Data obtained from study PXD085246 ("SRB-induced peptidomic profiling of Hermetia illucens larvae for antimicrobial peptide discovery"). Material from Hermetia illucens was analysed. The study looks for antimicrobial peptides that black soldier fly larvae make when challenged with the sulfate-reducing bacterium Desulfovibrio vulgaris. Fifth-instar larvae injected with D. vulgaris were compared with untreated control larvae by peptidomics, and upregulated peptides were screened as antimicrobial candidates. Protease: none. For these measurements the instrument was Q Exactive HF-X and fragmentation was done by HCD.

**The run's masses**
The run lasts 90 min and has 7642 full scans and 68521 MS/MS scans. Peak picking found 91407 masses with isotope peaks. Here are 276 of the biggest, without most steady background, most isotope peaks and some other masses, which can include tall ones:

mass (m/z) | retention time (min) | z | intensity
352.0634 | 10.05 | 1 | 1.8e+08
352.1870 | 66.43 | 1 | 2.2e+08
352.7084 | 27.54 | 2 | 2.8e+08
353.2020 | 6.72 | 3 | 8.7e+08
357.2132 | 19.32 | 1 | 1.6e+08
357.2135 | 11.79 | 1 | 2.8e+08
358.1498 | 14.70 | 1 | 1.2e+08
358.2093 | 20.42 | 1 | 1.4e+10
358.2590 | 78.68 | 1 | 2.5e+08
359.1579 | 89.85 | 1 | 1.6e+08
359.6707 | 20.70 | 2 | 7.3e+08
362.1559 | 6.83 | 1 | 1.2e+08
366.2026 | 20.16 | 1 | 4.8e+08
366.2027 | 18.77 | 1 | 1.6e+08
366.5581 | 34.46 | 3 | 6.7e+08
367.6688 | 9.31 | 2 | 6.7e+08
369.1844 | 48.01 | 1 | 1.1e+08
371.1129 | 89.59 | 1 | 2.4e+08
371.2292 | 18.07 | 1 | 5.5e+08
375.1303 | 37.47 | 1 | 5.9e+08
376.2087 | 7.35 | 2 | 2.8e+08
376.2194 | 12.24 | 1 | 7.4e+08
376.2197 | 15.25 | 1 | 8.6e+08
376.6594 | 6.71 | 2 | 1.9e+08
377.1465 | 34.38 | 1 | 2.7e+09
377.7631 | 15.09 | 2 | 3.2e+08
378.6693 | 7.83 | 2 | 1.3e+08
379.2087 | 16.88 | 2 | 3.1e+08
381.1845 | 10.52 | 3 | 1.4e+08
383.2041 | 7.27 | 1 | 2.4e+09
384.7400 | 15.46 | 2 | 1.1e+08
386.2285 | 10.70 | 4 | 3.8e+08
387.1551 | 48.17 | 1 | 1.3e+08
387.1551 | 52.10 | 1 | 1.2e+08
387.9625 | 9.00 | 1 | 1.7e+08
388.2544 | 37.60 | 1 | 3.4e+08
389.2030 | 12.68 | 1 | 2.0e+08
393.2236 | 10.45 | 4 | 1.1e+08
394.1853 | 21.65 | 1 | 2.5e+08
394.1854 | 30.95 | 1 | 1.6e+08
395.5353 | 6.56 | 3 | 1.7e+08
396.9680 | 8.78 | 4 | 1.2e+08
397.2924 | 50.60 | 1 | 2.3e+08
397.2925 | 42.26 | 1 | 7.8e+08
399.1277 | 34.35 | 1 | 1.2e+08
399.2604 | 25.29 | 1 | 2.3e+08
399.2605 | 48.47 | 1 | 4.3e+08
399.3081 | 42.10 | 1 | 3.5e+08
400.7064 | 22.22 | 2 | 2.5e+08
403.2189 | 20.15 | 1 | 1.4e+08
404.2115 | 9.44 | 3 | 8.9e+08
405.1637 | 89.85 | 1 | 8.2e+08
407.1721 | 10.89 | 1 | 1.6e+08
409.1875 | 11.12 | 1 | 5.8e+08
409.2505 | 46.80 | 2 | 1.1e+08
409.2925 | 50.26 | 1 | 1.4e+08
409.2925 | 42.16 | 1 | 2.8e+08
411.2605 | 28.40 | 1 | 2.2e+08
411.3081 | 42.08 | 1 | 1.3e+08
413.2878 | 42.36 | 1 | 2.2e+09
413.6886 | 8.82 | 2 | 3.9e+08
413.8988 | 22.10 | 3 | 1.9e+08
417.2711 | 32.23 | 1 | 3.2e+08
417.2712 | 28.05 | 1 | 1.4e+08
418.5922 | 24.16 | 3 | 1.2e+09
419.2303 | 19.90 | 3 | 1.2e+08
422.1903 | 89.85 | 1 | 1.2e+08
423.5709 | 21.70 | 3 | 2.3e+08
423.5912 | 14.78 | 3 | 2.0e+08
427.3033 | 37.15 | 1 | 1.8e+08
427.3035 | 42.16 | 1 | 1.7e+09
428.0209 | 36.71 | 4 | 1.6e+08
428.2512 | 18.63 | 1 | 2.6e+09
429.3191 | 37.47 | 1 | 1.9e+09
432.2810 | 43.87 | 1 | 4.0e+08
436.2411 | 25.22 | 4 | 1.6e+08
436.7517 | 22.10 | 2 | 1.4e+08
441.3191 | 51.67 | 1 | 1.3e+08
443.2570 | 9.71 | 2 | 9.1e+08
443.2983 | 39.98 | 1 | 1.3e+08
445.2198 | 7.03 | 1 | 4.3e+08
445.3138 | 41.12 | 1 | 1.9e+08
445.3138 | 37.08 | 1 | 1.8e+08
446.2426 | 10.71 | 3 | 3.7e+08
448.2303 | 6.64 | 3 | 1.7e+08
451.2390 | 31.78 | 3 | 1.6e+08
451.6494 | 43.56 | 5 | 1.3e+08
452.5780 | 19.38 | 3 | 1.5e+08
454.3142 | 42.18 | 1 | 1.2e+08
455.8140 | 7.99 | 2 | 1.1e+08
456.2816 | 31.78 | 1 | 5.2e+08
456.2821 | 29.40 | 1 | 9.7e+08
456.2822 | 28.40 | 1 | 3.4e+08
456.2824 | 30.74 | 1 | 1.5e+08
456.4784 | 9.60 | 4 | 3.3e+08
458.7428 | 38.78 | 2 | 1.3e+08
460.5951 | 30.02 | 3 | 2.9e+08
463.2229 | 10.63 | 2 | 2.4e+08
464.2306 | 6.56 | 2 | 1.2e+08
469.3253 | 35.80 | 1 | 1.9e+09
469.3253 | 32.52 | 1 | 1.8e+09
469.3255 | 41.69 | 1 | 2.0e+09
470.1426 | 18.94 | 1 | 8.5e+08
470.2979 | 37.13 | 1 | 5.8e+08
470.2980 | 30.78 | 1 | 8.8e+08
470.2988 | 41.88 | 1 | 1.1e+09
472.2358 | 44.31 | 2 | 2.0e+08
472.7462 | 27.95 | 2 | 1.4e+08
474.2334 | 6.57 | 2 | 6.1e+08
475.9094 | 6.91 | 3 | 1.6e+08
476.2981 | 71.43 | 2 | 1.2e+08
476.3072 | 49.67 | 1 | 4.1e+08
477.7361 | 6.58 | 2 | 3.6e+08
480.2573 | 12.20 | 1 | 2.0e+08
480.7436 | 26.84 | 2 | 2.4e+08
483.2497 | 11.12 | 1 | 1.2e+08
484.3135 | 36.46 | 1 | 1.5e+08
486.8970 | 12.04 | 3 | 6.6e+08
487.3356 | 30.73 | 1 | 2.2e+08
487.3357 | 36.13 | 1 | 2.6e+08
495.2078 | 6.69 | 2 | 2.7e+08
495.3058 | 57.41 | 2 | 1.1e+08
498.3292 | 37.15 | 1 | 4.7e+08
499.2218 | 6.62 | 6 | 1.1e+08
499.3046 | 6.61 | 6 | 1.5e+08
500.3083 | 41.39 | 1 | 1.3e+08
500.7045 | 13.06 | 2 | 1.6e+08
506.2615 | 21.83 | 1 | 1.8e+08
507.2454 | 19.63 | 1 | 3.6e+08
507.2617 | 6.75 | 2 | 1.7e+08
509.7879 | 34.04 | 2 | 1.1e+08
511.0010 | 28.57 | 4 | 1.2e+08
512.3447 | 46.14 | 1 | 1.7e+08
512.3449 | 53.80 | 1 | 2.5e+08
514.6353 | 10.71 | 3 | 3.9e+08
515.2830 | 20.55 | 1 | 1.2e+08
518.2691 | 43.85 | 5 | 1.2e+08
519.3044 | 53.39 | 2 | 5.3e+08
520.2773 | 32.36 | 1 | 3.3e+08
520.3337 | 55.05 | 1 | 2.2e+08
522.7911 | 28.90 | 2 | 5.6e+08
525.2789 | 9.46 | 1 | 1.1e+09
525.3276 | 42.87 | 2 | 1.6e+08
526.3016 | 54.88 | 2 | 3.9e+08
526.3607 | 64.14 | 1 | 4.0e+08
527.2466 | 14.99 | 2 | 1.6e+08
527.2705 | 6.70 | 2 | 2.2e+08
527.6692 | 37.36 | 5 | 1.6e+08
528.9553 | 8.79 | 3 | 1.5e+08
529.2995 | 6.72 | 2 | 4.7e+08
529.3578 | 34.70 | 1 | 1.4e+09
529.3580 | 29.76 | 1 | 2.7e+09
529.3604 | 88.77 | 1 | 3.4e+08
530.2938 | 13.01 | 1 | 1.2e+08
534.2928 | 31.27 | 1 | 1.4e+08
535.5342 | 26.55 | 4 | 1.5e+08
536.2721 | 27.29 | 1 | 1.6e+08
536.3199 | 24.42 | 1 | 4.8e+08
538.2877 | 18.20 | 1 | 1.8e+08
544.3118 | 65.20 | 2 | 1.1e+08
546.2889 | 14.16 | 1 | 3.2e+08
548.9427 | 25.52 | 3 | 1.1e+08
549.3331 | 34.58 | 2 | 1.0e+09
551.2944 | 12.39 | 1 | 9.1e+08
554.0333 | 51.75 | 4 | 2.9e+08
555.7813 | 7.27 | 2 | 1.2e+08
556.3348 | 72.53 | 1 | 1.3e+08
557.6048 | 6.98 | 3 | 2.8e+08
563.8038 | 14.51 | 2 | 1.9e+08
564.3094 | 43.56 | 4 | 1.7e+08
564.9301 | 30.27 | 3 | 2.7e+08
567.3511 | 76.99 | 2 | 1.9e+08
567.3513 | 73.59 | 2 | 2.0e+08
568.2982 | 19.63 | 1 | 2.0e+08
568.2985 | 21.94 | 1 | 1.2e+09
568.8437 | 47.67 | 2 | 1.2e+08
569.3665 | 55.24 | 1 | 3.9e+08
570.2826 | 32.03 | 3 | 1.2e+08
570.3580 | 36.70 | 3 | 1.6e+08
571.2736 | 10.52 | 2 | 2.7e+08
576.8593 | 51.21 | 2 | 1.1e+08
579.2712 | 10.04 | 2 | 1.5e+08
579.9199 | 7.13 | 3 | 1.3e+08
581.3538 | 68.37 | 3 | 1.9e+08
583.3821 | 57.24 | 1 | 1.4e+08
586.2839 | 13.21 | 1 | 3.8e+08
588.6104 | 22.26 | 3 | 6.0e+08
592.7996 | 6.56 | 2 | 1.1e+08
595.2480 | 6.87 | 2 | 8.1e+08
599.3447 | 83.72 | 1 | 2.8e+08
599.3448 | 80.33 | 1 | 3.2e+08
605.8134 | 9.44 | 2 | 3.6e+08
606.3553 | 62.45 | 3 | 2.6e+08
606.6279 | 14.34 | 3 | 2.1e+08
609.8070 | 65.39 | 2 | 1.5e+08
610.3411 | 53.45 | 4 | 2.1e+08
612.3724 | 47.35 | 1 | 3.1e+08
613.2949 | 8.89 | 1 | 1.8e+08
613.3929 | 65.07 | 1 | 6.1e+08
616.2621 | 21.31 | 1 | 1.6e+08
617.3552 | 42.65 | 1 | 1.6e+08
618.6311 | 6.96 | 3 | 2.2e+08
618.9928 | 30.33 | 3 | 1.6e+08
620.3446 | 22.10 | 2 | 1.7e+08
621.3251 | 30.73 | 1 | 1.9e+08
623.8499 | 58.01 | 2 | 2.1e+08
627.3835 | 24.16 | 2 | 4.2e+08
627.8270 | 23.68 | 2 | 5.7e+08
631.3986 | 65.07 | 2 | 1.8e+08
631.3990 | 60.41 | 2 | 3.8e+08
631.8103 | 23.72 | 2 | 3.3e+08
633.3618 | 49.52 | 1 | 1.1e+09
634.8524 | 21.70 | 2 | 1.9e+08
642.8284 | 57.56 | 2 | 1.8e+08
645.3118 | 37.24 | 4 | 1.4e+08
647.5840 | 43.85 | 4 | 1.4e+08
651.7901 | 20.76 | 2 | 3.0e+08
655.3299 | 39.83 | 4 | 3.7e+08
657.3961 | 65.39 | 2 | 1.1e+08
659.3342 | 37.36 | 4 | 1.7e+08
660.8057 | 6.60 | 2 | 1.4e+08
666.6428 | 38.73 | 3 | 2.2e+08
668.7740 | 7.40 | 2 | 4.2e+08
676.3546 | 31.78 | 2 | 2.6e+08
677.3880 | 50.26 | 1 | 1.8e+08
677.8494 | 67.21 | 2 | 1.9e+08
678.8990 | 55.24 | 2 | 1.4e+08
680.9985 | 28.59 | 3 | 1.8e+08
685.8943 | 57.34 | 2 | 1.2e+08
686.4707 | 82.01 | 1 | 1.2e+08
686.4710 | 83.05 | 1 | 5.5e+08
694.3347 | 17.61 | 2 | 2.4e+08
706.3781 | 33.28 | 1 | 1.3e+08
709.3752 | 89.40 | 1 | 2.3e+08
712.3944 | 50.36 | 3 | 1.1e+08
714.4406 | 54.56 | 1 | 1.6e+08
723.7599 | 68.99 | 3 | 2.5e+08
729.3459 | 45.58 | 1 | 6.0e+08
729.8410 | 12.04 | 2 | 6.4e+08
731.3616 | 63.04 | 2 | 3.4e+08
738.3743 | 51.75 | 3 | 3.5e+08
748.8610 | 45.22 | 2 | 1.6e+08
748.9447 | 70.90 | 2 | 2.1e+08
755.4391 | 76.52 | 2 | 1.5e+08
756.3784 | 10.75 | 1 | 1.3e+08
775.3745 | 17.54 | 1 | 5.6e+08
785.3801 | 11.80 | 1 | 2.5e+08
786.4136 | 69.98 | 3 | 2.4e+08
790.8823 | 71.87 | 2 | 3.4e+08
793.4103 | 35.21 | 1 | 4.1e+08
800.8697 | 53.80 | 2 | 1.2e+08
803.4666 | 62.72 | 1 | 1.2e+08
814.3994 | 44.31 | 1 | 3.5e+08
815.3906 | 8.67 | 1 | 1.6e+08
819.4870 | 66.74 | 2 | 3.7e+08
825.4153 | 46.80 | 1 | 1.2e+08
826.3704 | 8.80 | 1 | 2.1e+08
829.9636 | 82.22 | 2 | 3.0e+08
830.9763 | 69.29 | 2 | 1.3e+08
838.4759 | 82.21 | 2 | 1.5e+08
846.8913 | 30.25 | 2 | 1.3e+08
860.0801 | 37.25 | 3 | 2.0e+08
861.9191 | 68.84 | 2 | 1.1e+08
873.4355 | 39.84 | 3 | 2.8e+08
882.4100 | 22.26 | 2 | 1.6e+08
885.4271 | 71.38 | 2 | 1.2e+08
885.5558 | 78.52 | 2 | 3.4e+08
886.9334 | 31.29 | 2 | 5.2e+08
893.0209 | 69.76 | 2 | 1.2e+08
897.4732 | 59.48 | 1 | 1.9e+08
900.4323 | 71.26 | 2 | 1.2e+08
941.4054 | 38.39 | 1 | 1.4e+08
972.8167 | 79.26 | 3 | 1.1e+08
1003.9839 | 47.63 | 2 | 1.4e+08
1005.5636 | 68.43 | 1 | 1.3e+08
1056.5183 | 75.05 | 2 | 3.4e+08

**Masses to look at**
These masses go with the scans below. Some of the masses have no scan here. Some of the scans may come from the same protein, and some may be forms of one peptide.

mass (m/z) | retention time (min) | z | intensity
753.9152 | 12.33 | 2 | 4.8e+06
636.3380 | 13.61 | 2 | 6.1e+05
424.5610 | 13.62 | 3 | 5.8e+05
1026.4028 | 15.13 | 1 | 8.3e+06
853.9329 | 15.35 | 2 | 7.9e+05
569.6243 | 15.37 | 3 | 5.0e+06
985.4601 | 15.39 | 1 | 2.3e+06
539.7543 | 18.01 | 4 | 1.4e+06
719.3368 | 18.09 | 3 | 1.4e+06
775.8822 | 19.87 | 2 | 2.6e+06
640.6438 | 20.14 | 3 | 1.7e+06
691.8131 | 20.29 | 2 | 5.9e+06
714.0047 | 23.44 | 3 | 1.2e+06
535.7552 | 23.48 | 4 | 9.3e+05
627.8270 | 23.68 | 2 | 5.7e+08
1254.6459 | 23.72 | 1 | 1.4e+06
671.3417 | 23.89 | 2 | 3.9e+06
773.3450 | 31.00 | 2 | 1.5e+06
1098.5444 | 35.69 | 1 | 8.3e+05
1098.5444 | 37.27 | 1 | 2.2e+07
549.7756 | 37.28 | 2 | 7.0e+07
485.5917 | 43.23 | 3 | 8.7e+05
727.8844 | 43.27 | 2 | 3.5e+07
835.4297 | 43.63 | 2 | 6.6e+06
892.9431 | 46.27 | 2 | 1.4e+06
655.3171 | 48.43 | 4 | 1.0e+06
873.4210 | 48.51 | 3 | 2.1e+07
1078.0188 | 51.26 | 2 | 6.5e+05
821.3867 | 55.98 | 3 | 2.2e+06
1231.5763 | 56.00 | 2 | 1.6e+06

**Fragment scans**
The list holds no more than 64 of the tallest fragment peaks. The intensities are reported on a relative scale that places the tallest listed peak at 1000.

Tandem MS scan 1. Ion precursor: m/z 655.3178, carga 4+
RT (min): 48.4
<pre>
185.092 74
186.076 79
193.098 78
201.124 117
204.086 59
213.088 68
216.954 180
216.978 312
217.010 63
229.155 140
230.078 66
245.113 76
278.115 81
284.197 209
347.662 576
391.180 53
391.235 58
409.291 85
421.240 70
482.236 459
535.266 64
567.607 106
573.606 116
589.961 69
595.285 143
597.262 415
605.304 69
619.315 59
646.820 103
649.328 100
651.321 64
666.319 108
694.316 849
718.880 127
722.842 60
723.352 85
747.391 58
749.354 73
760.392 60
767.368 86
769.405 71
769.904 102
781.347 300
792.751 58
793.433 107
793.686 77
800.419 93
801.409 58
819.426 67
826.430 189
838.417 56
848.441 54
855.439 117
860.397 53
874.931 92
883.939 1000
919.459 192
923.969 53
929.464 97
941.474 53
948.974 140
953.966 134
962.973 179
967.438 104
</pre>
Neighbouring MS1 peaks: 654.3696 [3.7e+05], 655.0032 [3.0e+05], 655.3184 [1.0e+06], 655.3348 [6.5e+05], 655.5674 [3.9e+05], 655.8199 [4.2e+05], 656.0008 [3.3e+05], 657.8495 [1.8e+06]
Matches:
* (pyro)-QRTPEATAEIRSLTNDASPDGSYR - 0.99
Assigned peaks: 185.092 -> int SP, 201.124 -> int SL, 213.088 -> int PD, 230.078 -> int ND, 347.662 -> y6++, 391.180 -> y7++, 482.236 -> y4, 595.285 -> b5, 597.262 -> y5, 666.319 -> b6, 694.316 -> y6, 718.880 -> b13++, 749.354 -> b7-H2O, 760.392 -> b14-H2O++, 767.368 -> b7, 769.405 -> b14++, 769.904 -> b14++ isotope, 781.347 -> y7, 826.430 -> b15++, 874.931 -> b16-H2O++, 883.939 -> b16++, 919.459 -> b17++, 953.966 -> b18-H2O++, 962.973 -> b18++

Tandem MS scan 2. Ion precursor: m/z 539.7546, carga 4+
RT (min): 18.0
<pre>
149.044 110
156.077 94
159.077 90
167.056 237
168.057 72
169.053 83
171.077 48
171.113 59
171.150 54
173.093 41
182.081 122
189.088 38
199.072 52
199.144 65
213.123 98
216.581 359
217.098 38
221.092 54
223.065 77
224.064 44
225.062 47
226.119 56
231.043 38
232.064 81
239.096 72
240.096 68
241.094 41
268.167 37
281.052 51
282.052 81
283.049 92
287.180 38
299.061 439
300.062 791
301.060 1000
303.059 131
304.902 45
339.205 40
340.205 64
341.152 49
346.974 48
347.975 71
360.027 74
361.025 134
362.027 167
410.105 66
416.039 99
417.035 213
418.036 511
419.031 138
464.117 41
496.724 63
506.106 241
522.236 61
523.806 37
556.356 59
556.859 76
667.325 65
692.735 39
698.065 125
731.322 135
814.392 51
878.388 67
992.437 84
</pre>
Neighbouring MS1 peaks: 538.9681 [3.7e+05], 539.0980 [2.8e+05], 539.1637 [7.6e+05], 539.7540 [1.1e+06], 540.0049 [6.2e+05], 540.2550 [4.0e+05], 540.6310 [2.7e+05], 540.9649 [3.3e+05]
Matches:
* YGSNKGATQSGINFGNTRHM(ox) - 0.60
Assigned peaks: 221.092 -> b2, 496.724 -> y8++, 667.325 -> y6-CH4SO, 731.322 -> y6, 814.392 -> y7-CH4SO, 878.388 -> y7, 992.437 -> y8

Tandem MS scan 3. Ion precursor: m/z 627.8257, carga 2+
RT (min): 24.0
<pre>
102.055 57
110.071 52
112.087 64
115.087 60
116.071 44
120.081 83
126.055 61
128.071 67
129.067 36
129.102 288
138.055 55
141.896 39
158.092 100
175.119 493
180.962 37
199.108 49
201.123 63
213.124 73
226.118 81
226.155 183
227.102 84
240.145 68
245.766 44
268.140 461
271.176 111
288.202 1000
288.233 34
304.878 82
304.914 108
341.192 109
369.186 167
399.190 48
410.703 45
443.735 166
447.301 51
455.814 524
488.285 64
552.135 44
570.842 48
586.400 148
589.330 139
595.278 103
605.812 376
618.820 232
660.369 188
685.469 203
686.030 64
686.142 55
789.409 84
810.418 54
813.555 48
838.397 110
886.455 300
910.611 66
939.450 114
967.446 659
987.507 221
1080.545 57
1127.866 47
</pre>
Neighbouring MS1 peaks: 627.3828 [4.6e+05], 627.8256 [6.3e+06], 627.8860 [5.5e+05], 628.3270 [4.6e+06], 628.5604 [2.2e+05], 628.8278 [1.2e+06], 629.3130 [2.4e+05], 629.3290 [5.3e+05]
Matches:
* (pyro)-QRTPEATAEIR - 0.99
Assigned peaks: 102.055 -> imm(E), 112.087 -> imm(R-NH3), 158.092 -> y1-NH3, 175.119 -> y1, 199.108 -> int TP, 227.102 -> int PE, 240.145 -> a2, 268.140 -> b2, 271.176 -> y2-NH3, 288.202 -> y2, 341.192 -> a3, 369.186 -> b3, 399.190 -> int TPEA, 410.703 -> b8-H2O++, 443.735 -> y8++, 488.285 -> y4, 589.330 -> y5, 595.278 -> b5, 618.820 -> precursor-H2O++, 660.369 -> y6, 789.409 -> y7, 838.397 -> b8, 886.455 -> y8, 939.450 -> a9, 967.446 -> b9, 987.507 -> y9, 1080.545 -> b10

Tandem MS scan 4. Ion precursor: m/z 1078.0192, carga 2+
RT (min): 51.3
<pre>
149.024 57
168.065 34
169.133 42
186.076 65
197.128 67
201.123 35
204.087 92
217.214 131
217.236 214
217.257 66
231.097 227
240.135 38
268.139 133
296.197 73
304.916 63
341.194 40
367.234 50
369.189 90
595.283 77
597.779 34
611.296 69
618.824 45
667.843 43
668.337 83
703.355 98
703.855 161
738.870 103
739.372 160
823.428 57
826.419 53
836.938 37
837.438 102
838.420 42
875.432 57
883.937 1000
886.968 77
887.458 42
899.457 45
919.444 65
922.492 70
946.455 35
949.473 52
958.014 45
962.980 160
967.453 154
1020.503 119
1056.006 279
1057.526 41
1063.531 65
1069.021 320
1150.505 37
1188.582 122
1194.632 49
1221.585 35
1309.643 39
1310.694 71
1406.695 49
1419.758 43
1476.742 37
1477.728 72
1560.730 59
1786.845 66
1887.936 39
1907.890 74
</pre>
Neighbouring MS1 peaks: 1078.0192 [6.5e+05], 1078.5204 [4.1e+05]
Compared with scan 1, this peptide measures about 463.22 Da lighter. Shared peaks include scan 1's b5, b15++, b16++, b17++ and b18++. Shifted by that mass: scan 1's y6 to 231.097 (y2 here).
Matches:
* (pyro)-QRTPEATAEIRSLTNDASPD - 0.99
Assigned peaks: 201.123 -> int SL, 231.097 -> y2, 268.139 -> b2, 341.194 -> a3, 369.189 -> b3, 595.283 -> b5, 618.824 -> b11++, 826.419 -> b15++, 838.420 -> b8, 875.432 -> b16-NH3++, 883.937 -> b16++, 919.444 -> b17++, 962.980 -> b18++, 967.453 -> b9, 1069.021 -> precursor-H2O++, 1188.582 -> y11, 1560.730 -> y15, 1786.845 -> y17, 1907.890 -> b18-NH3

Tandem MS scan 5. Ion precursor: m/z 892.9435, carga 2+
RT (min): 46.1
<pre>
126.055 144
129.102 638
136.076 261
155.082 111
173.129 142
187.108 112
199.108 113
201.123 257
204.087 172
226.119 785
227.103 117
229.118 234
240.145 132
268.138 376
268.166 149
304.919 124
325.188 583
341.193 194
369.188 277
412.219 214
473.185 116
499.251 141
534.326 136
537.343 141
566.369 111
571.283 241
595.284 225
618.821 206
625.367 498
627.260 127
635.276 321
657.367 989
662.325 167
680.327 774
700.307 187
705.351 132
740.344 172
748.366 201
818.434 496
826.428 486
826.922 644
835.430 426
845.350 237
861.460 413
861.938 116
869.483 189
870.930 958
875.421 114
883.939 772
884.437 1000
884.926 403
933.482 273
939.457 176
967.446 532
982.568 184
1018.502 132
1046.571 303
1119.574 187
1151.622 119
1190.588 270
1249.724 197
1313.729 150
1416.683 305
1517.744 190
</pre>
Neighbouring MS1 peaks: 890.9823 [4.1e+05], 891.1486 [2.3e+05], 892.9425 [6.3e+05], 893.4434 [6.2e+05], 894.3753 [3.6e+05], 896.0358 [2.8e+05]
Against scan 4, the neutral mass is about 370.15 Da lighter. Recurring here: that scan's b2, b3, b5, b9, b11++ and b15++. Shifted by that mass: that scan's y11 to 818.434 (y7 here), y15 to 1190.588 (y11 here), y17 to 1416.683 (y13 here).
Matches:
* (pyro)-QRTPEATAEIRSLTND - 0.99
Assigned peaks: 240.145 -> a2, 268.138 -> b2, 341.193 -> a3, 369.188 -> b3, 595.284 -> b5, 618.821 -> b11++, 662.325 -> b12++, 705.351 -> y6, 818.434 -> y7, 826.428 -> b15++, 883.939 -> precursor-H2O++, 884.437 -> precursor-NH3++, 939.457 -> a9, 967.446 -> b9, 1018.502 -> y9, 1119.574 -> y10, 1190.588 -> y11, 1416.683 -> y13, 1517.744 -> y14

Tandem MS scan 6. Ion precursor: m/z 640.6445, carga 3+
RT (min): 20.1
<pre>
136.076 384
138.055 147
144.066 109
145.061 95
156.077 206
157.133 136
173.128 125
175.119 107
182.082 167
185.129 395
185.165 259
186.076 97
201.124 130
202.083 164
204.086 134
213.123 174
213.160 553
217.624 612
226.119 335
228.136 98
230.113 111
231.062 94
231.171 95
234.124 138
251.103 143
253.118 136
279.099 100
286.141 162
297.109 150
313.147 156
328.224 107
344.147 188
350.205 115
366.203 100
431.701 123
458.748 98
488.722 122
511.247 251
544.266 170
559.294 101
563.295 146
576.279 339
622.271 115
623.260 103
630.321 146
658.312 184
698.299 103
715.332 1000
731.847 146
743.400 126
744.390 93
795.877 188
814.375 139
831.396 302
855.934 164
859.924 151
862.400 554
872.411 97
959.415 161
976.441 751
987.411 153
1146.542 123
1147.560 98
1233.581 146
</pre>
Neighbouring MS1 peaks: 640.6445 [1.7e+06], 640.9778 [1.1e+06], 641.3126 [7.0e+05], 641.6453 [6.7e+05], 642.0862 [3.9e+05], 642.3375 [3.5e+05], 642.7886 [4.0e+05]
Matches:
* SNKGATQSGINFGNTRHM - 0.99
Assigned peaks: 202.083 -> b2, 230.113 -> int GAT, 313.147 -> b3-NH3, 431.701 -> y7++, 488.722 -> y8++, 544.266 -> y4, 658.312 -> y5, 698.299 -> y6-NH3, 715.332 -> y6, 731.847 -> y13++, 795.877 -> y15++, 814.375 -> b9-NH3, 831.396 -> b9, 859.924 -> y16++, 862.400 -> y7, 959.415 -> y8-NH3, 976.441 -> y8, 1146.542 -> y10, 1233.581 -> y11

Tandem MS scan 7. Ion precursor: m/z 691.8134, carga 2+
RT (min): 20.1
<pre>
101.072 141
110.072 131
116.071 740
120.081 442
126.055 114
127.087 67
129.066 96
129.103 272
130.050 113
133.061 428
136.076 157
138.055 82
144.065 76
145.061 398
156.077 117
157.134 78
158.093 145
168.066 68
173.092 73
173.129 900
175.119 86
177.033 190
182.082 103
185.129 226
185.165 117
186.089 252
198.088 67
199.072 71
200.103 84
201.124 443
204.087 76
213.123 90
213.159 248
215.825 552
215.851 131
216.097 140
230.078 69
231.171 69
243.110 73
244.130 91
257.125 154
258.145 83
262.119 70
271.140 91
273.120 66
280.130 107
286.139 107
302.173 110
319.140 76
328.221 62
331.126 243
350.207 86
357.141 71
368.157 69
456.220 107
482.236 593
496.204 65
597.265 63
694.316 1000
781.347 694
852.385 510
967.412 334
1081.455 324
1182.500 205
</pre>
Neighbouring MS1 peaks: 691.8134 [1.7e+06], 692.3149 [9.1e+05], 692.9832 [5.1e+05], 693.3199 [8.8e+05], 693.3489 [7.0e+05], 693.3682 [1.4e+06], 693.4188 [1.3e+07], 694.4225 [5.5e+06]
Relative to scan 1, this peptide measures about 1235.63 Da lighter. The peaks in common include scan 1's y4, y5, y6 and y7.
Matches:
* SLTNDASPDGSYR - 0.99
Assigned peaks: 136.076 -> imm(Y), 145.061 -> int GS, 158.093 -> y1-NH3, 173.129 -> a2, 175.119 -> y1, 198.088 -> int TN-H2O, 201.124 -> b2, 216.097 -> int TN, 230.078 -> int ND, 302.173 -> b3, 331.126 -> int TND, 357.141 -> int SPDG, 482.236 -> y4, 597.265 -> y5, 694.316 -> y6, 781.347 -> y7, 852.385 -> y8, 967.412 -> y9, 1081.455 -> y10, 1182.500 -> y11

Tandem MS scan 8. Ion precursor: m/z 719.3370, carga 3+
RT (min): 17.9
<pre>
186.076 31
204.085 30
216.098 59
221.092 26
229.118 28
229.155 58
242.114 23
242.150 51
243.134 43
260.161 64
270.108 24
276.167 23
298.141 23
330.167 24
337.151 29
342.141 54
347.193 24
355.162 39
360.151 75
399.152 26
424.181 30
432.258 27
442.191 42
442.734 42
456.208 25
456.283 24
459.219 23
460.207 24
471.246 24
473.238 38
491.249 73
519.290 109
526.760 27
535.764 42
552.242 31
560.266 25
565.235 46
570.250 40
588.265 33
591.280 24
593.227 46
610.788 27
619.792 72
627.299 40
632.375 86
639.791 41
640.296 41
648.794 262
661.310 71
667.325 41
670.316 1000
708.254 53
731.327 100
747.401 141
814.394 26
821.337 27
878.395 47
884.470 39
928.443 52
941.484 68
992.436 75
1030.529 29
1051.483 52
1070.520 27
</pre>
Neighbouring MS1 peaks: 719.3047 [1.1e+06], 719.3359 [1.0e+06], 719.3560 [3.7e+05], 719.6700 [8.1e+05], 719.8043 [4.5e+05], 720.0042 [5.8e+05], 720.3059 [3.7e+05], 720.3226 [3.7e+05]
Matches:
* YGSNKGATQSGINFGNTRHM(ox) - 0.85
Assigned peaks: 221.092 -> b2, 442.191 -> y3-NH3, 459.219 -> y3, 560.266 -> y4, 667.325 -> y6-CH4SO, 731.327 -> y6, 814.394 -> y7-CH4SO, 878.395 -> y7, 928.443 -> y8-CH4SO, 992.436 -> y8, 1051.483 -> b11

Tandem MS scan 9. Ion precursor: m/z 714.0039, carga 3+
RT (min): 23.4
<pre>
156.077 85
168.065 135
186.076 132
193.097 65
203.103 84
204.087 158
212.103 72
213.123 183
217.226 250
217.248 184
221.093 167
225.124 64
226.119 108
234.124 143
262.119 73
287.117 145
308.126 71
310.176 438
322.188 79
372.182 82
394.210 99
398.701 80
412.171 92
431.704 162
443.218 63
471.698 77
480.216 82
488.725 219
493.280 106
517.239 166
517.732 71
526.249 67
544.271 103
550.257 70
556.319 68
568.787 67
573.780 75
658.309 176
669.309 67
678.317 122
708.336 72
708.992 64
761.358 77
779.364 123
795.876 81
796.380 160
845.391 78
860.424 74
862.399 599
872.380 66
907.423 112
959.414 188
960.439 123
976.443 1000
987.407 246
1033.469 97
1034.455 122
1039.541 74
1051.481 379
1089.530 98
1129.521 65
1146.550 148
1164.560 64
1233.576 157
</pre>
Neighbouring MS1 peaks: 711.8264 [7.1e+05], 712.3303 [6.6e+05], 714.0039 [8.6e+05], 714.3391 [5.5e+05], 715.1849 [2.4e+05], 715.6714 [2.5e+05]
Compared with scan 8, this peptide measures about 16.00 Da lighter. The peaks in common include that scan's b2 and b11. Shifted by that mass: scan 8's y3 to 443.218, y4 to 544.271, y7 to 862.399, y8 to 976.443.
Matches:
* YGSNKGATQSGINFGNTRHM - 0.99
Assigned peaks: 193.097 -> a2, 221.093 -> b2, 234.124 -> int NF-CO, 262.119 -> int NF, 287.117 -> y2, 308.126 -> b3, 431.704 -> y7++, 443.218 -> y3, 480.216 -> y8-NH3++, 488.725 -> y8++, 517.239 -> b11-H2O++, 517.732 -> b11-NH3++, 526.249 -> b11++, 544.271 -> y4, 550.257 -> b5, 573.780 -> y10++, 658.309 -> y5, 678.317 -> b7, 708.336 -> precursor-NH3+++, 761.358 -> b8-H2O, 779.364 -> b8, 795.876 -> y15++, 862.399 -> y7, 907.423 -> b9, 959.414 -> y8-NH3, 976.443 -> y8, 1033.469 -> b11-H2O, 1034.455 -> b11-NH3, 1051.481 -> b11, 1089.530 -> y9, 1129.521 -> y10-NH3, 1146.550 -> y10, 1164.560 -> b12, 1233.576 -> y11

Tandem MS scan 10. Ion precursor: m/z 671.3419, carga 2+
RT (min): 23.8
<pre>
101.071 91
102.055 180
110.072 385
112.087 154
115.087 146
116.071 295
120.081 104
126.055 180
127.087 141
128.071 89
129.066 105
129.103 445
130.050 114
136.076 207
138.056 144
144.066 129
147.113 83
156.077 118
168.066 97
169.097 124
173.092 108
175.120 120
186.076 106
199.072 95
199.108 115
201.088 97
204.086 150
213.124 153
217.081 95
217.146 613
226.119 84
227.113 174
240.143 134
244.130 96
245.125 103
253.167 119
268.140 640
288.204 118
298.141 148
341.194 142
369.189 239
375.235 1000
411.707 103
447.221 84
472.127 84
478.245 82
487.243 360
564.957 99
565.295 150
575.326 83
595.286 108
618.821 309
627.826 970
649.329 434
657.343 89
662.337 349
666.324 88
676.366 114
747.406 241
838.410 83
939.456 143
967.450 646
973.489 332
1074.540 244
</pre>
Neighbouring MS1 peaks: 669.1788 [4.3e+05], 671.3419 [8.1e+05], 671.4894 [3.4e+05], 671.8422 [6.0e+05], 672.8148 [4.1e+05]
Compared with scan 3, this peptide measures about 87.03 Da heavier. The peaks in common include scan 3's b2, b3, b5, b8 and b9. Moved by the same mass: scan 3's y2 to 375.235 (y3 here), y4 to 575.326 (y5 here), y5 to 676.366 (y6 here), y6 to 747.406 (y7 here), y8 to 973.489 (y9 here).
Matches:
* (pyro)-QRTPEATAEIRS - 0.98
Assigned peaks: 101.071 -> imm(Q), 102.055 -> imm(E), 112.087 -> imm(R-NH3), 173.092 -> int AT, 199.108 -> int TP, 201.088 -> int EA, 226.119 -> int ATA-H2O, 240.143 -> a2, 244.130 -> int ATA, 245.125 -> y2-NH3, 268.140 -> b2, 298.141 -> int PEA, 341.194 -> a3, 369.189 -> b3, 375.235 -> y3, 478.245 -> y9-H2O++, 487.243 -> y9++, 575.326 -> y5, 595.286 -> b5, 618.821 -> b11++, 662.337 -> precursor-H2O++, 666.324 -> b6, 676.366 -> y6, 747.406 -> y7, 838.410 -> b8, 939.456 -> a9, 967.450 -> b9, 973.489 -> y9, 1074.540 -> y10

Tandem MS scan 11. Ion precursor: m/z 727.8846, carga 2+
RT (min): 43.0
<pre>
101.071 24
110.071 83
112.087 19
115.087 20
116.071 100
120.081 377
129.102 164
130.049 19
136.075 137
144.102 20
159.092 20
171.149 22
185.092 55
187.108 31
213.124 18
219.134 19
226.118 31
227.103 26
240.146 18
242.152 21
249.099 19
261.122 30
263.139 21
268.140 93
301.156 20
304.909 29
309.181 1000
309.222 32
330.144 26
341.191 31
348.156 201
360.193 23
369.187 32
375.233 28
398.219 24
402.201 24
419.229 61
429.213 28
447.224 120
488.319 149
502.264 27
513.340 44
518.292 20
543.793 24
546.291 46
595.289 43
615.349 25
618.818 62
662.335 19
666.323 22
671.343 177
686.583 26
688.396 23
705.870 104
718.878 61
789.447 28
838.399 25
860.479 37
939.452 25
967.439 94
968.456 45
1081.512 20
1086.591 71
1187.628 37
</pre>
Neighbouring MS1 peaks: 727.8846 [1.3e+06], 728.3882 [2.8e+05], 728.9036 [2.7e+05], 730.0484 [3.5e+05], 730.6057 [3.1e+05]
Against scan 10, the neutral mass is about 113.09 Da heavier. The peaks in common include that scan's b2, b3, b5, b6, b8, b9 and b11++. Moved by the same mass: that scan's y3 to 488.319 (y4 here), y5 to 688.396 (y6 here), y6 to 789.447 (y7 here), y7 to 860.479 (y8 here), y9 to 1086.591 (y10 here).
Matches:
* (pyro)-QRTPEATAEIRSL - 0.99
Assigned peaks: 101.071 -> imm(Q), 112.087 -> imm(R-NH3), 219.134 -> y2, 240.146 -> a2, 268.140 -> b2, 341.191 -> a3, 369.187 -> b3, 375.233 -> y3, 488.319 -> y4, 543.793 -> y10++, 595.289 -> b5, 618.818 -> b11++, 662.335 -> b12++, 666.323 -> b6, 688.396 -> y6, 718.878 -> precursor-H2O++, 789.447 -> y7, 838.399 -> b8, 860.479 -> y8, 939.452 -> a9, 967.439 -> b9, 1086.591 -> y10, 1187.628 -> y11

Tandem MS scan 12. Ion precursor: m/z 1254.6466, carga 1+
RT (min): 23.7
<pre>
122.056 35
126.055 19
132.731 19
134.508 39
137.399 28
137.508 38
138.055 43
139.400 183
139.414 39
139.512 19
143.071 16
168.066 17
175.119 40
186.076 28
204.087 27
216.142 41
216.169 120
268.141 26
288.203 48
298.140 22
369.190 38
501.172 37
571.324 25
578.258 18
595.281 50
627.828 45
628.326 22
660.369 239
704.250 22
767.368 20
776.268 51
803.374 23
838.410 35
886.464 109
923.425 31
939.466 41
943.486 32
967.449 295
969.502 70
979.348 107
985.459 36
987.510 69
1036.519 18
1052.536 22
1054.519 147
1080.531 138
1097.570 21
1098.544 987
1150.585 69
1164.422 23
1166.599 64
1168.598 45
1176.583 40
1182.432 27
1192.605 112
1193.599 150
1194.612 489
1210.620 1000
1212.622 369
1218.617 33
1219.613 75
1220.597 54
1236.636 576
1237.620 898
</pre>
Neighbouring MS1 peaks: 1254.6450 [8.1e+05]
The same neutral mass as scan 3, in a different charge state and at about the same time. Recurring here: that scan's b8, b9, b10, y1, y2, y6, y8 and y9.
Matches:
* (pyro)-QRTPEATAEIR - 0.99
Assigned peaks: 175.119 -> y1, 268.141 -> b2, 288.203 -> y2, 298.140 -> int PEA, 369.190 -> b3, 571.324 -> y5-H2O, 578.258 -> b5-NH3, 595.281 -> b5, 660.369 -> y6, 767.368 -> b7, 838.410 -> b8, 886.464 -> y8, 967.449 -> b9, 969.502 -> y9-H2O, 987.510 -> y9, 1052.536 -> a10, 1080.531 -> b10, 1236.636 -> precursor-H2O, 1237.620 -> precursor-NH3

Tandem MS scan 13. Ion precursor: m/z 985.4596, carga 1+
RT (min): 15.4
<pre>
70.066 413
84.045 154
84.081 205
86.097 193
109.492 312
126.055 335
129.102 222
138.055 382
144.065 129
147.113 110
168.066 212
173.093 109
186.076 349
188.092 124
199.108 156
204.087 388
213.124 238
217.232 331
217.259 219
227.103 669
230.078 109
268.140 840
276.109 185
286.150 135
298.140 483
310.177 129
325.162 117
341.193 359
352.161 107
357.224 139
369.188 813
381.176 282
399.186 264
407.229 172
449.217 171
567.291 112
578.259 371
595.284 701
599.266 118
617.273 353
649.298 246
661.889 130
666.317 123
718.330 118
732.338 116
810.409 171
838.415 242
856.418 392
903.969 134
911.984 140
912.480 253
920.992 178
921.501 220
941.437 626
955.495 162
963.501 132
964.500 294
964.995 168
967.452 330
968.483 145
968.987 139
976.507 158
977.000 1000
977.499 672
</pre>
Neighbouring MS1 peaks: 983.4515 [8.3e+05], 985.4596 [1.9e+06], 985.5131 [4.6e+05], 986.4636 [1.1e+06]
Relative to scan 3, this peptide measures about 269.18 Da lighter. The peaks in common include that scan's b2, b3, b5 and b8. Shifted by that mass: scan 3's y8 to 617.273 (y6 here), y9 to 718.330 (y7 here).
Matches:
* (pyro)-QRTPEATAE - 0.99
Assigned peaks: 70.066 -> imm(P), 84.045 -> a1, 268.140 -> b2, 298.140 -> int PEA, 341.193 -> a3, 369.188 -> b3, 399.186 -> int TPEA, 449.217 -> b4-NH3, 567.291 -> a5, 578.259 -> b5-NH3, 595.284 -> b5, 599.266 -> y6-H2O, 617.273 -> y6, 649.298 -> b6-NH3, 666.317 -> b6, 718.330 -> y7, 810.409 -> a8, 838.415 -> b8, 856.418 -> y8-H2O, 967.452 -> precursor-H2O

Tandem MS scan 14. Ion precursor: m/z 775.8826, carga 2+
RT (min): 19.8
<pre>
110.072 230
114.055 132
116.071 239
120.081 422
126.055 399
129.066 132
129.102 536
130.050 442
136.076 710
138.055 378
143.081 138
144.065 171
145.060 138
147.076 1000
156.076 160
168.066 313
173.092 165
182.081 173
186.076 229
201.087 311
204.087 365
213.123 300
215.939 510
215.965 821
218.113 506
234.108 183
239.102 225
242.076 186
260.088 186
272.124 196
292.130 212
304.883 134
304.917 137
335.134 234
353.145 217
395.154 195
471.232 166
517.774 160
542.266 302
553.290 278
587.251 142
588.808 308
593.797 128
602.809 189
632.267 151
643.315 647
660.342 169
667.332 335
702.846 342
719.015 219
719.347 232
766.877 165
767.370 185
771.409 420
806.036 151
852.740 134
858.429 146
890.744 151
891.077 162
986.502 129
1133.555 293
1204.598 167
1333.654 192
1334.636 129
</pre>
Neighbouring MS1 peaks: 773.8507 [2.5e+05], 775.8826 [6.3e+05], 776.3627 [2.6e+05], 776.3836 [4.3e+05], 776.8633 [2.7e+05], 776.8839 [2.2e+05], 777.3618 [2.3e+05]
Matches:
* (ac)-ASNRATKSGFAAEAQ - 0.99
Assigned peaks: 114.055 -> b1, 120.081 -> imm(F), 129.066 -> y1-H2O, 130.050 -> y1-NH3, 143.081 -> int AA, 145.060 -> int SG, 147.076 -> y1, 173.092 -> a2, 201.087 -> b2, 218.113 -> y2, 272.124 -> int AAE, 292.130 -> int SGF, 471.232 -> b4, 542.266 -> b5, 593.797 -> b12-H2O++, 602.809 -> b12++, 643.315 -> b6, 667.332 -> b13++, 702.846 -> b14++, 719.347 -> y14++, 766.877 -> precursor-H2O++, 767.370 -> precursor-NH3++, 771.409 -> b7, 858.429 -> b8, 1133.555 -> b11, 1204.598 -> b12, 1333.654 -> b13

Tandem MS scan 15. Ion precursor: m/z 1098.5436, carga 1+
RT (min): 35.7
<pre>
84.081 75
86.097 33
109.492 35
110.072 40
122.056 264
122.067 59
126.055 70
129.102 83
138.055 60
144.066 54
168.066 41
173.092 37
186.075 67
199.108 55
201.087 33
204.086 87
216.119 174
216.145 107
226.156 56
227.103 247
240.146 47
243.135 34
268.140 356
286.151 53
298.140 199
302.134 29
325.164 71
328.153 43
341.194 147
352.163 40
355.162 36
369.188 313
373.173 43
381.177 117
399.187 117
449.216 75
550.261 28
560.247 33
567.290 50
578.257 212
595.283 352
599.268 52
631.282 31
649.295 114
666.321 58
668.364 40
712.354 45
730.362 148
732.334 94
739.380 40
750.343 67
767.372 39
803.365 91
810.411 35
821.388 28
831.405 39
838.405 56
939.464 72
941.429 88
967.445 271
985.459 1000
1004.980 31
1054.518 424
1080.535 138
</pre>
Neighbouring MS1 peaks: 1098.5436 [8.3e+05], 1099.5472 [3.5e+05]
Relative to scan 13, the neutral mass is about 113.08 Da heavier. The peaks in common include that scan's b2, b3, b5, b6 and b8. Shifted by that mass: that scan's y6 to 730.362 (y7 here), y7 to 831.405 (y8 here).
Matches:
* (pyro)-QRTPEATAEI - 0.99
Assigned peaks: 86.097 -> imm(L/I), 240.146 -> a2, 243.135 -> y2-H2O, 268.140 -> b2, 298.140 -> int PEA, 302.134 -> int EAT, 341.194 -> a3, 369.188 -> b3, 373.173 -> int EATA, 399.187 -> int TPEA, 567.290 -> a5, 578.257 -> b5-NH3, 595.283 -> b5, 599.268 -> int PEATAE, 649.295 -> b6-NH3, 666.321 -> b6, 712.354 -> y7-H2O, 730.362 -> y7, 750.343 -> b7-NH3, 767.372 -> b7, 810.411 -> a8, 831.405 -> y8, 838.405 -> b8, 967.445 -> b9, 1080.535 -> precursor-H2O

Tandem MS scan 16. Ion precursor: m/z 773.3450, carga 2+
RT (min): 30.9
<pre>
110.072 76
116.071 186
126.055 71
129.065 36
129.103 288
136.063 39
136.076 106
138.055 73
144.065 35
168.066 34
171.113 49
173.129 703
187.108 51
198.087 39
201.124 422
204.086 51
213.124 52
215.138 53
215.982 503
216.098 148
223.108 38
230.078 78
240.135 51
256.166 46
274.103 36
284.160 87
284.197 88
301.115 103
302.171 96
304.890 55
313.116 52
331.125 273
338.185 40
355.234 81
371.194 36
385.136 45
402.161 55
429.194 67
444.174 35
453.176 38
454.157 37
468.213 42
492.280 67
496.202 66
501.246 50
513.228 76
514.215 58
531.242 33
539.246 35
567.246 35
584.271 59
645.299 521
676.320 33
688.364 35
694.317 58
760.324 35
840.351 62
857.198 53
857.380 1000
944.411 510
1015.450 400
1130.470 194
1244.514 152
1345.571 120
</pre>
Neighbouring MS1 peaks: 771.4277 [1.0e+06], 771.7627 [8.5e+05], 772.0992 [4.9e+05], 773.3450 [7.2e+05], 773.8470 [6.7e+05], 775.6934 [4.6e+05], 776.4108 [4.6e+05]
Against scan 7, the neutral mass is about 163.06 Da heavier. The peaks in common include scan 7's b2 and b3. Shifted by that mass: scan 7's y1 to 338.185 (y2 here), y4 to 645.299 (y5 here), y5 to 760.324 (y6 here), y6 to 857.380 (y7 here), y7 to 944.411 (y8 here).
Matches:
* SLTNDASPDGSYRY - 0.99
Assigned peaks: 136.076 -> imm(Y), 173.129 -> a2, 198.087 -> int TN-H2O, 201.124 -> b2, 215.138 -> int LT, 216.098 -> int TN, 230.078 -> int ND, 274.103 -> int DAS, 284.160 -> b3-H2O, 301.115 -> int NDA, 302.171 -> b3, 313.116 -> int TND-H2O, 331.125 -> int TND, 338.185 -> y2, 402.161 -> int TNDA, 429.194 -> y7++, 501.246 -> y3, 513.228 -> b5-H2O, 514.215 -> b5-NH3, 531.242 -> b5, 584.271 -> b6-H2O, 645.299 -> y5, 760.324 -> y6, 840.351 -> y7-NH3, 857.380 -> y7, 944.411 -> y8, 1015.450 -> y9, 1130.470 -> y10, 1244.514 -> y11, 1345.571 -> y12

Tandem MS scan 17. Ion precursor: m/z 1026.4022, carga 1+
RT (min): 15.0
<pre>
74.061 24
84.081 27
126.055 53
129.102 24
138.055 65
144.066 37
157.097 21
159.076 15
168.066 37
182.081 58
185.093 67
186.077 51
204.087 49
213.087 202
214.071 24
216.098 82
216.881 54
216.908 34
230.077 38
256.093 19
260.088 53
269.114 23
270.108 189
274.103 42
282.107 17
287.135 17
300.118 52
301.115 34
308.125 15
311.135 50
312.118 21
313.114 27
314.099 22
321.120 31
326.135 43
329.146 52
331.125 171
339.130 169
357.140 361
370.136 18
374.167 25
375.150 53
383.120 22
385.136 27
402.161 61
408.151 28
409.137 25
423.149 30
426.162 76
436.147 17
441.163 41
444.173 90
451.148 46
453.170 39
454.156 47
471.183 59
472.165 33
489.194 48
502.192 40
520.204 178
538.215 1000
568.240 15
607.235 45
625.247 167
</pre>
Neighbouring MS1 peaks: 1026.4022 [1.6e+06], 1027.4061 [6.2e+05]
Matches:
* TNDASPDGSY - 0.99
Assigned peaks: 74.061 -> a1, 157.097 -> int SP-CO, 159.076 -> int AS, 182.081 -> y1, 185.093 -> int SP, 213.087 -> int PD, 216.098 -> b2, 230.077 -> int ND, 256.093 -> int DAS-H2O, 260.088 -> int DGS, 269.114 -> y2, 270.108 -> int PDG, 274.103 -> int DAS, 282.107 -> int SPD-H2O, 300.118 -> int SPD, 301.115 -> int NDA, 308.125 -> y3-H2O, 326.135 -> y3, 331.125 -> b3, 357.140 -> int SPDG, 374.167 -> a4, 402.161 -> b4, 423.149 -> y4-H2O, 441.163 -> y4, 471.183 -> b5-H2O, 472.165 -> b5-NH3, 489.194 -> b5, 520.204 -> y5-H2O, 538.215 -> y5, 568.240 -> b6-H2O, 607.235 -> y6-H2O, 625.247 -> y6

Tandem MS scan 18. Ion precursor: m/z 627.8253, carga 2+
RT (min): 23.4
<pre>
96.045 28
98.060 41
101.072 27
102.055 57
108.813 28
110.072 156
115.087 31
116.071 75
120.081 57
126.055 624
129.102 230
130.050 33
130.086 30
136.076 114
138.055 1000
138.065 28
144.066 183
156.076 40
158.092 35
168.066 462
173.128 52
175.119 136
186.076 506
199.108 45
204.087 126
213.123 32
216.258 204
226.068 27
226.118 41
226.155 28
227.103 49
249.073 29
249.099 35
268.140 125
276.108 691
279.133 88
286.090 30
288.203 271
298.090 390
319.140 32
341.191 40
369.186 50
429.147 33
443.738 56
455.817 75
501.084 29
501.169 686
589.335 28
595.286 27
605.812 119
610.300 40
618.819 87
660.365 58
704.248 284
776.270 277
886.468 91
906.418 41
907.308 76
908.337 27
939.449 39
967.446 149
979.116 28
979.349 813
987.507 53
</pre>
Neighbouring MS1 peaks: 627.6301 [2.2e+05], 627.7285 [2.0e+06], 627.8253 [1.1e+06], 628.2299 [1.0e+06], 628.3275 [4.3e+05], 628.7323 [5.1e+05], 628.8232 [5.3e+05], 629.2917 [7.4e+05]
Same precursor as scan 3. Shared peaks include that scan's b9, y1, y2, y5, y6, y8, y8++ and y9.
Matches:
* (pyro)-QRTPEATAEIR - 0.90
Assigned peaks: 101.072 -> imm(Q), 102.055 -> imm(E), 158.092 -> y1-NH3, 175.119 -> y1, 268.140 -> b2, 288.203 -> y2, 341.191 -> a3, 369.186 -> b3, 443.738 -> y8++, 589.335 -> y5, 595.286 -> b5, 618.819 -> precursor-H2O++, 660.365 -> y6, 886.468 -> y8, 939.449 -> a9, 967.446 -> b9, 987.507 -> y9

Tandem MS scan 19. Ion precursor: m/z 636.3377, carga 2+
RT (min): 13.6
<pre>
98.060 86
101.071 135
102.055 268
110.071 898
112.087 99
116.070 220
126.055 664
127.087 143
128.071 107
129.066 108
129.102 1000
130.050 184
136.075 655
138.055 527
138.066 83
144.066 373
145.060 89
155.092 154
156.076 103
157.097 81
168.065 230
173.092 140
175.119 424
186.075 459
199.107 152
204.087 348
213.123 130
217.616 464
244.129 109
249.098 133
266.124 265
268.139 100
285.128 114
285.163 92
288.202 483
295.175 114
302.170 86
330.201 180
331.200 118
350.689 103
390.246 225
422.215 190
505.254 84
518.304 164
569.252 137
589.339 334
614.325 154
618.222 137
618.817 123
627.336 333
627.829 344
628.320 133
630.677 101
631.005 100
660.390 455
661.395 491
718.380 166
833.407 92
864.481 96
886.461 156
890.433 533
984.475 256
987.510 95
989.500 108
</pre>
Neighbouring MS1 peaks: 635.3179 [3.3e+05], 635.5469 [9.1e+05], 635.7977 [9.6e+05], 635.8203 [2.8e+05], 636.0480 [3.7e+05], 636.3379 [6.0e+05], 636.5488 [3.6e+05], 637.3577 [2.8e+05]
Compared with scan 12, the neutral mass is about 17.02 Da heavier. The peaks in common include scan 12's y1, y2, y8 and y9. Moved by the same mass: that scan's b2 to 285.163, b9 to 984.475.
Matches:
* QRTPEATAEIR - 0.98
Assigned peaks: 101.071 -> a1, 102.055 -> imm(E), 112.087 -> imm(R-NH3), 175.119 -> y1, 268.139 -> b2-NH3, 285.163 -> b2, 288.202 -> y2, 627.336 -> precursor-H2O++, 627.829 -> precursor-NH3++, 886.461 -> y8, 984.475 -> b9, 987.510 -> y9

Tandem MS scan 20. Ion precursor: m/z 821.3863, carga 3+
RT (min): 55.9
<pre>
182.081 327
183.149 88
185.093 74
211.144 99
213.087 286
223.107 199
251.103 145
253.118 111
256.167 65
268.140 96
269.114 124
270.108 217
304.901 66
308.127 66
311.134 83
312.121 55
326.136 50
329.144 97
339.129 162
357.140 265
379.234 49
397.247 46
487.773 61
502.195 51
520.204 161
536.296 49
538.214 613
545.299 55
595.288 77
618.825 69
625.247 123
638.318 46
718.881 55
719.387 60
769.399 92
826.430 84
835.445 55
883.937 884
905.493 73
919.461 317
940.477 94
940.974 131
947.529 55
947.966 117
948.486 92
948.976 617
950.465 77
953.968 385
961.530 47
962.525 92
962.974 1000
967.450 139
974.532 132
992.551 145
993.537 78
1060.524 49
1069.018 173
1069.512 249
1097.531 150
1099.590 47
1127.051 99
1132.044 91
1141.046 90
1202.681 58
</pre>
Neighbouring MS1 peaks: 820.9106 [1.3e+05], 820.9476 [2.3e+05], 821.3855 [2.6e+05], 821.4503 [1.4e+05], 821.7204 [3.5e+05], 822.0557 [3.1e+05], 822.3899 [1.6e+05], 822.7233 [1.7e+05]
Relative to scan 1, the neutral mass is about 156.11 Da lighter. Recurring here: scan 1's b5, b13++, b14++, b15++, b16++, b17++ and b18++. Moved by the same mass: scan 1's y4 to 326.136 (y3 here), y6 to 538.214 (y5 here), y7 to 625.247 (y6 here).
Matches:
* (pyro)-QRTPEATAEIRSLTNDASPDGSY - 0.99
Assigned peaks: 182.081 -> y1, 185.093 -> int SP, 213.087 -> int PD, 251.103 -> y2-H2O, 268.140 -> b2, 269.114 -> y2, 270.108 -> int PDG, 308.127 -> y3-H2O, 326.136 -> y3, 357.140 -> int SPDG, 520.204 -> y5-H2O, 538.214 -> y5, 595.288 -> b5, 618.825 -> b11++, 625.247 -> y6, 718.881 -> b13++, 719.387 -> b13++ isotope, 769.399 -> b14++, 826.430 -> b15++, 883.937 -> b16++, 919.461 -> b17++, 953.968 -> b18-H2O++, 962.974 -> b18++, 967.450 -> b9, 1069.018 -> b20++, 1069.512 -> b20++ isotope, 1097.531 -> b21++, 1132.044 -> b22-H2O++, 1141.046 -> b22++

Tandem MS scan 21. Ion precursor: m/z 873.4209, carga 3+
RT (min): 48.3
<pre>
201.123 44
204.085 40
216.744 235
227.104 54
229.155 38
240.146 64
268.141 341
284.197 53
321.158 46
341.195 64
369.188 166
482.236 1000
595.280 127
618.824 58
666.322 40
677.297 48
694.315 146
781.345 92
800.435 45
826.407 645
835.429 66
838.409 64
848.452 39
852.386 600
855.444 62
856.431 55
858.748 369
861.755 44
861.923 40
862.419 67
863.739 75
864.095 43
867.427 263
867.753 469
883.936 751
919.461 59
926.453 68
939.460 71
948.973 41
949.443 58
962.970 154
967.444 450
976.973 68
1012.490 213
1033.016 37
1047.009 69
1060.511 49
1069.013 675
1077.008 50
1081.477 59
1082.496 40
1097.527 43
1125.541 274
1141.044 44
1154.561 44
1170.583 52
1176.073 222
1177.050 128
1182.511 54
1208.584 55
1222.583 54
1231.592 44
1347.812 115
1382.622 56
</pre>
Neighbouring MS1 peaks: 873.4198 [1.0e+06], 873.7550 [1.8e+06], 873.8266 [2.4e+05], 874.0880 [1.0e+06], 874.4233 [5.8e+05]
Same neutral mass as scan 1, in a different charge state and at about the same time. Recurring here: that scan's b5, b6, b16++, b17++, b18++, y4, y6 and y7.
Matches:
* (pyro)-QRTPEATAEIRSLTNDASPDGSYR - 0.99
Assigned peaks: 201.123 -> int SL, 227.104 -> int PE, 240.146 -> a2, 268.141 -> b2, 321.158 -> y2-NH3, 341.195 -> a3, 369.188 -> b3, 482.236 -> y4, 595.280 -> b5, 618.824 -> b11++, 666.322 -> b6, 677.297 -> y6-NH3, 694.315 -> y6, 781.345 -> y7, 826.407 -> y15++, 838.409 -> b8, 852.386 -> y8, 867.427 -> precursor-H2O+++, 867.753 -> precursor-NH3+++, 883.936 -> b16++, 919.461 -> b17++, 926.453 -> y17++, 939.460 -> a9, 949.443 -> b9-H2O, 962.970 -> b18++, 967.444 -> b9, 976.973 -> y18++, 1012.490 -> y19++, 1060.511 -> b20-NH3++, 1069.013 -> b20++, 1077.008 -> y20++, 1097.527 -> b21++, 1125.541 -> y21++, 1141.044 -> b22++, 1176.073 -> y22++, 1182.511 -> y11, 1222.583 -> b23++, 1382.622 -> y13

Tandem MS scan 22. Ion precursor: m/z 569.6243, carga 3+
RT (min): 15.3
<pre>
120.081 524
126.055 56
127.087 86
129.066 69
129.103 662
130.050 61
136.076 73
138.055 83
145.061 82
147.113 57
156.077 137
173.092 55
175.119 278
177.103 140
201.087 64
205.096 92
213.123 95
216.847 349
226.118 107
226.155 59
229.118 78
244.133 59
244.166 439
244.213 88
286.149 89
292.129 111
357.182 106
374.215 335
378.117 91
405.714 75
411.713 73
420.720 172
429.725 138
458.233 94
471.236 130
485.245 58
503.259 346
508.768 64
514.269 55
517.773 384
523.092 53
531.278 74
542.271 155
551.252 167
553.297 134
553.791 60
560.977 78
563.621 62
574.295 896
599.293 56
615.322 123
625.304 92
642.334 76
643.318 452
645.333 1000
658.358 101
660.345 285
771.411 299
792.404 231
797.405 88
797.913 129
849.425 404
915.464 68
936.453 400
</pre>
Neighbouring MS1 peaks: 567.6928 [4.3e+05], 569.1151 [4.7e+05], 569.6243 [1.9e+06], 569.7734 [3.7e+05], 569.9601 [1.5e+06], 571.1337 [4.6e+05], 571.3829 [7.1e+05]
Against scan 14, this peptide measures about 156.10 Da heavier. Shared peaks include scan 14's b2, b4, b5, b6 and b7. Moved by the same mass, divided by the ion's charge: scan 14's y2 to 374.215 (y3 here), y14++ to 797.405 (y15++ here).
Matches:
* (ac)-ASNRATKSGFAAEAQR - 0.99
Assigned peaks: 120.081 -> imm(F), 145.061 -> int SG, 173.092 -> a2, 175.119 -> y1, 177.103 -> int GF-CO, 201.087 -> b2, 205.096 -> int GF, 286.149 -> y2-NH3, 292.129 -> int SGF, 374.215 -> y3, 420.720 -> b8-H2O++, 429.725 -> b8++, 458.233 -> b9++, 471.236 -> b4, 485.245 -> y4-H2O, 503.259 -> y4, 542.271 -> b5, 563.621 -> precursor-H2O+++, 574.295 -> y5, 615.322 -> a6, 625.304 -> b6-H2O, 643.318 -> b6, 645.333 -> y6, 771.411 -> b7, 792.404 -> y7, 797.405 -> y15++, 797.913 -> y15++ isotope, 849.425 -> y8, 915.464 -> b9, 936.453 -> y9

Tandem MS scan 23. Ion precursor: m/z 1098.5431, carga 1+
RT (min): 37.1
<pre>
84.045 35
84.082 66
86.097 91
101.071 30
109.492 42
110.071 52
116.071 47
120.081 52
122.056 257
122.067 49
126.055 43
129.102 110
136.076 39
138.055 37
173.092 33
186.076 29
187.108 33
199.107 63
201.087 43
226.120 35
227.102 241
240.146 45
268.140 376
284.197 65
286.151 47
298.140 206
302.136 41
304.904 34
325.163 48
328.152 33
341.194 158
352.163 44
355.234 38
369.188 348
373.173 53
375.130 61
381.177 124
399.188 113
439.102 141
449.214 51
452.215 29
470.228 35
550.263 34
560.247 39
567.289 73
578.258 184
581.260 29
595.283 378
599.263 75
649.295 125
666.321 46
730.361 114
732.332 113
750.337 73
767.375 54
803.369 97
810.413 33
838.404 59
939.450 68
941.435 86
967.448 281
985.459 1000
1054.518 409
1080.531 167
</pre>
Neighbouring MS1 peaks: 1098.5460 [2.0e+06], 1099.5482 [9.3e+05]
The same precursor as scan 15. Recurring here: that scan's b2, b3, b5, b6, b7, b8, b9 and y7.
Matches:
* (pyro)-QRTPEATAEI - 0.99
Assigned peaks: 84.045 -> a1, 86.097 -> imm(L/I), 101.071 -> imm(Q), 240.146 -> a2, 268.140 -> b2, 298.140 -> int PEA, 302.136 -> int EAT, 328.152 -> int TPE, 341.194 -> a3, 369.188 -> b3, 373.173 -> int EATA, 399.188 -> int TPEA, 470.228 -> int PEATA, 567.289 -> a5, 578.258 -> b5-NH3, 595.283 -> b5, 599.263 -> int PEATAE, 649.295 -> b6-NH3, 666.321 -> b6, 730.361 -> y7, 750.337 -> b7-NH3, 767.375 -> b7, 810.413 -> a8, 838.404 -> b8, 939.450 -> a9, 967.448 -> b9, 1080.531 -> precursor-H2O

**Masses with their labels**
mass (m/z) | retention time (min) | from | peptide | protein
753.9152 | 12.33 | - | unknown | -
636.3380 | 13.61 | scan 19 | QRTPEATAEIR | Pupal cuticle protein Edg-78E (A0A7R8Z2C7)
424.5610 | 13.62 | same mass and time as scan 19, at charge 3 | QRTPEATAEIR | Pupal cuticle protein Edg-78E (A0A7R8Z2C7)
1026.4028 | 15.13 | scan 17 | TNDASPDGSY | Pupal cuticle protein Edg-78E (A0A7R8Z2C7)
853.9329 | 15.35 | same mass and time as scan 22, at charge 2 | (ac)-ASNRATKSGFAAEAQR | Transgelin (A0A7R8YUG5)
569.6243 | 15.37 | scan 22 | (ac)-ASNRATKSGFAAEAQR | Transgelin (A0A7R8YUG5)
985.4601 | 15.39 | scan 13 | (pyro)-QRTPEATAE | Pupal cuticle protein Edg-78E (A0A7R8Z2C7)
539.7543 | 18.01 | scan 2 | YGSNKGATQSGINFGNTRHM(ox) (uncertain) | Transgelin (A0A7R8YUG5), if the peptide is right
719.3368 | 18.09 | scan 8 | YGSNKGATQSGINFGNTRHM(ox) | Transgelin (A0A7R8YUG5)
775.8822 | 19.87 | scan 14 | (ac)-ASNRATKSGFAAEAQ | Transgelin (A0A7R8YUG5)
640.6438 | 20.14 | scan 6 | SNKGATQSGINFGNTRHM | Transgelin (A0A7R8YUG5)
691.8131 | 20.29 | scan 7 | SLTNDASPDGSYR | Pupal cuticle protein Edg-78E (A0A7R8Z2C7)
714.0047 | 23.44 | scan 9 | YGSNKGATQSGINFGNTRHM | Transgelin (A0A7R8YUG5)
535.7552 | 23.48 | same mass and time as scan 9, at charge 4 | YGSNKGATQSGINFGNTRHM | Transgelin (A0A7R8YUG5)
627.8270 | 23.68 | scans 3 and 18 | (pyro)-QRTPEATAEIR | Pupal cuticle protein Edg-78E (A0A7R8Z2C7)
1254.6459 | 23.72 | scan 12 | (pyro)-QRTPEATAEIR | Pupal cuticle protein Edg-78E (A0A7R8Z2C7)
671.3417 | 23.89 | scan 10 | (pyro)-QRTPEATAEIRS | Pupal cuticle protein Edg-78E (A0A7R8Z2C7)
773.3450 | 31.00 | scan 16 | SLTNDASPDGSYRY | Pupal cuticle protein Edg-78E (A0A7R8Z2C7)
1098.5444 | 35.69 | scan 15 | (pyro)-QRTPEATAEI | Pupal cuticle protein Edg-78E (A0A7R8Z2C7)
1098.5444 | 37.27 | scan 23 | (pyro)-QRTPEATAEI | Pupal cuticle protein Edg-78E (A0A7R8Z2C7)
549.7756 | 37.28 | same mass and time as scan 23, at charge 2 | (pyro)-QRTPEATAEI | Pupal cuticle protein Edg-78E (A0A7R8Z2C7)
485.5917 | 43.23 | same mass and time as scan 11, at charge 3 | (pyro)-QRTPEATAEIRSL | Pupal cuticle protein Edg-78E (A0A7R8Z2C7)
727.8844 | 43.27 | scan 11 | (pyro)-QRTPEATAEIRSL | Pupal cuticle protein Edg-78E (A0A7R8Z2C7)
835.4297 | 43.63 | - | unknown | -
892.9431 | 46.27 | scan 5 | (pyro)-QRTPEATAEIRSLTND | Pupal cuticle protein Edg-78E (A0A7R8Z2C7)
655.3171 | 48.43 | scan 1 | (pyro)-QRTPEATAEIRSLTNDASPDGSYR | Pupal cuticle protein Edg-78E (A0A7R8Z2C7)
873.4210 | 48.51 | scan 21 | (pyro)-QRTPEATAEIRSLTNDASPDGSYR | Pupal cuticle protein Edg-78E (A0A7R8Z2C7)
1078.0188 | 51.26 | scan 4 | (pyro)-QRTPEATAEIRSLTNDASPD | Pupal cuticle protein Edg-78E (A0A7R8Z2C7)
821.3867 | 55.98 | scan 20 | (pyro)-QRTPEATAEIRSLTNDASPDGSY | Pupal cuticle protein Edg-78E (A0A7R8Z2C7)
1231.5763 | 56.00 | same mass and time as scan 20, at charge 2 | (pyro)-QRTPEATAEIRSLTNDASPDGSY | Pupal cuticle protein Edg-78E (A0A7R8Z2C7)

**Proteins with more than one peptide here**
- Scans 1, 3, 4, 5, 7, 10, 11, 12, 13, 15, 16, 17, 18, 19, 20, 21 and 23: 12 peptides of Pupal cuticle protein Edg-78E (HERILL_LOCUS13159, A0A7R8Z2C7). These scans cover residues 17-41 of its 129 residues.
- Scans 6, 8, 9, 14 and 22: 4 peptides of Transgelin (HERILL_LOCUS5737, A0A7R8YUG5). These scans cover residues 2-17 and 169-188 of its 188 residues. Scan 2 may belong here too.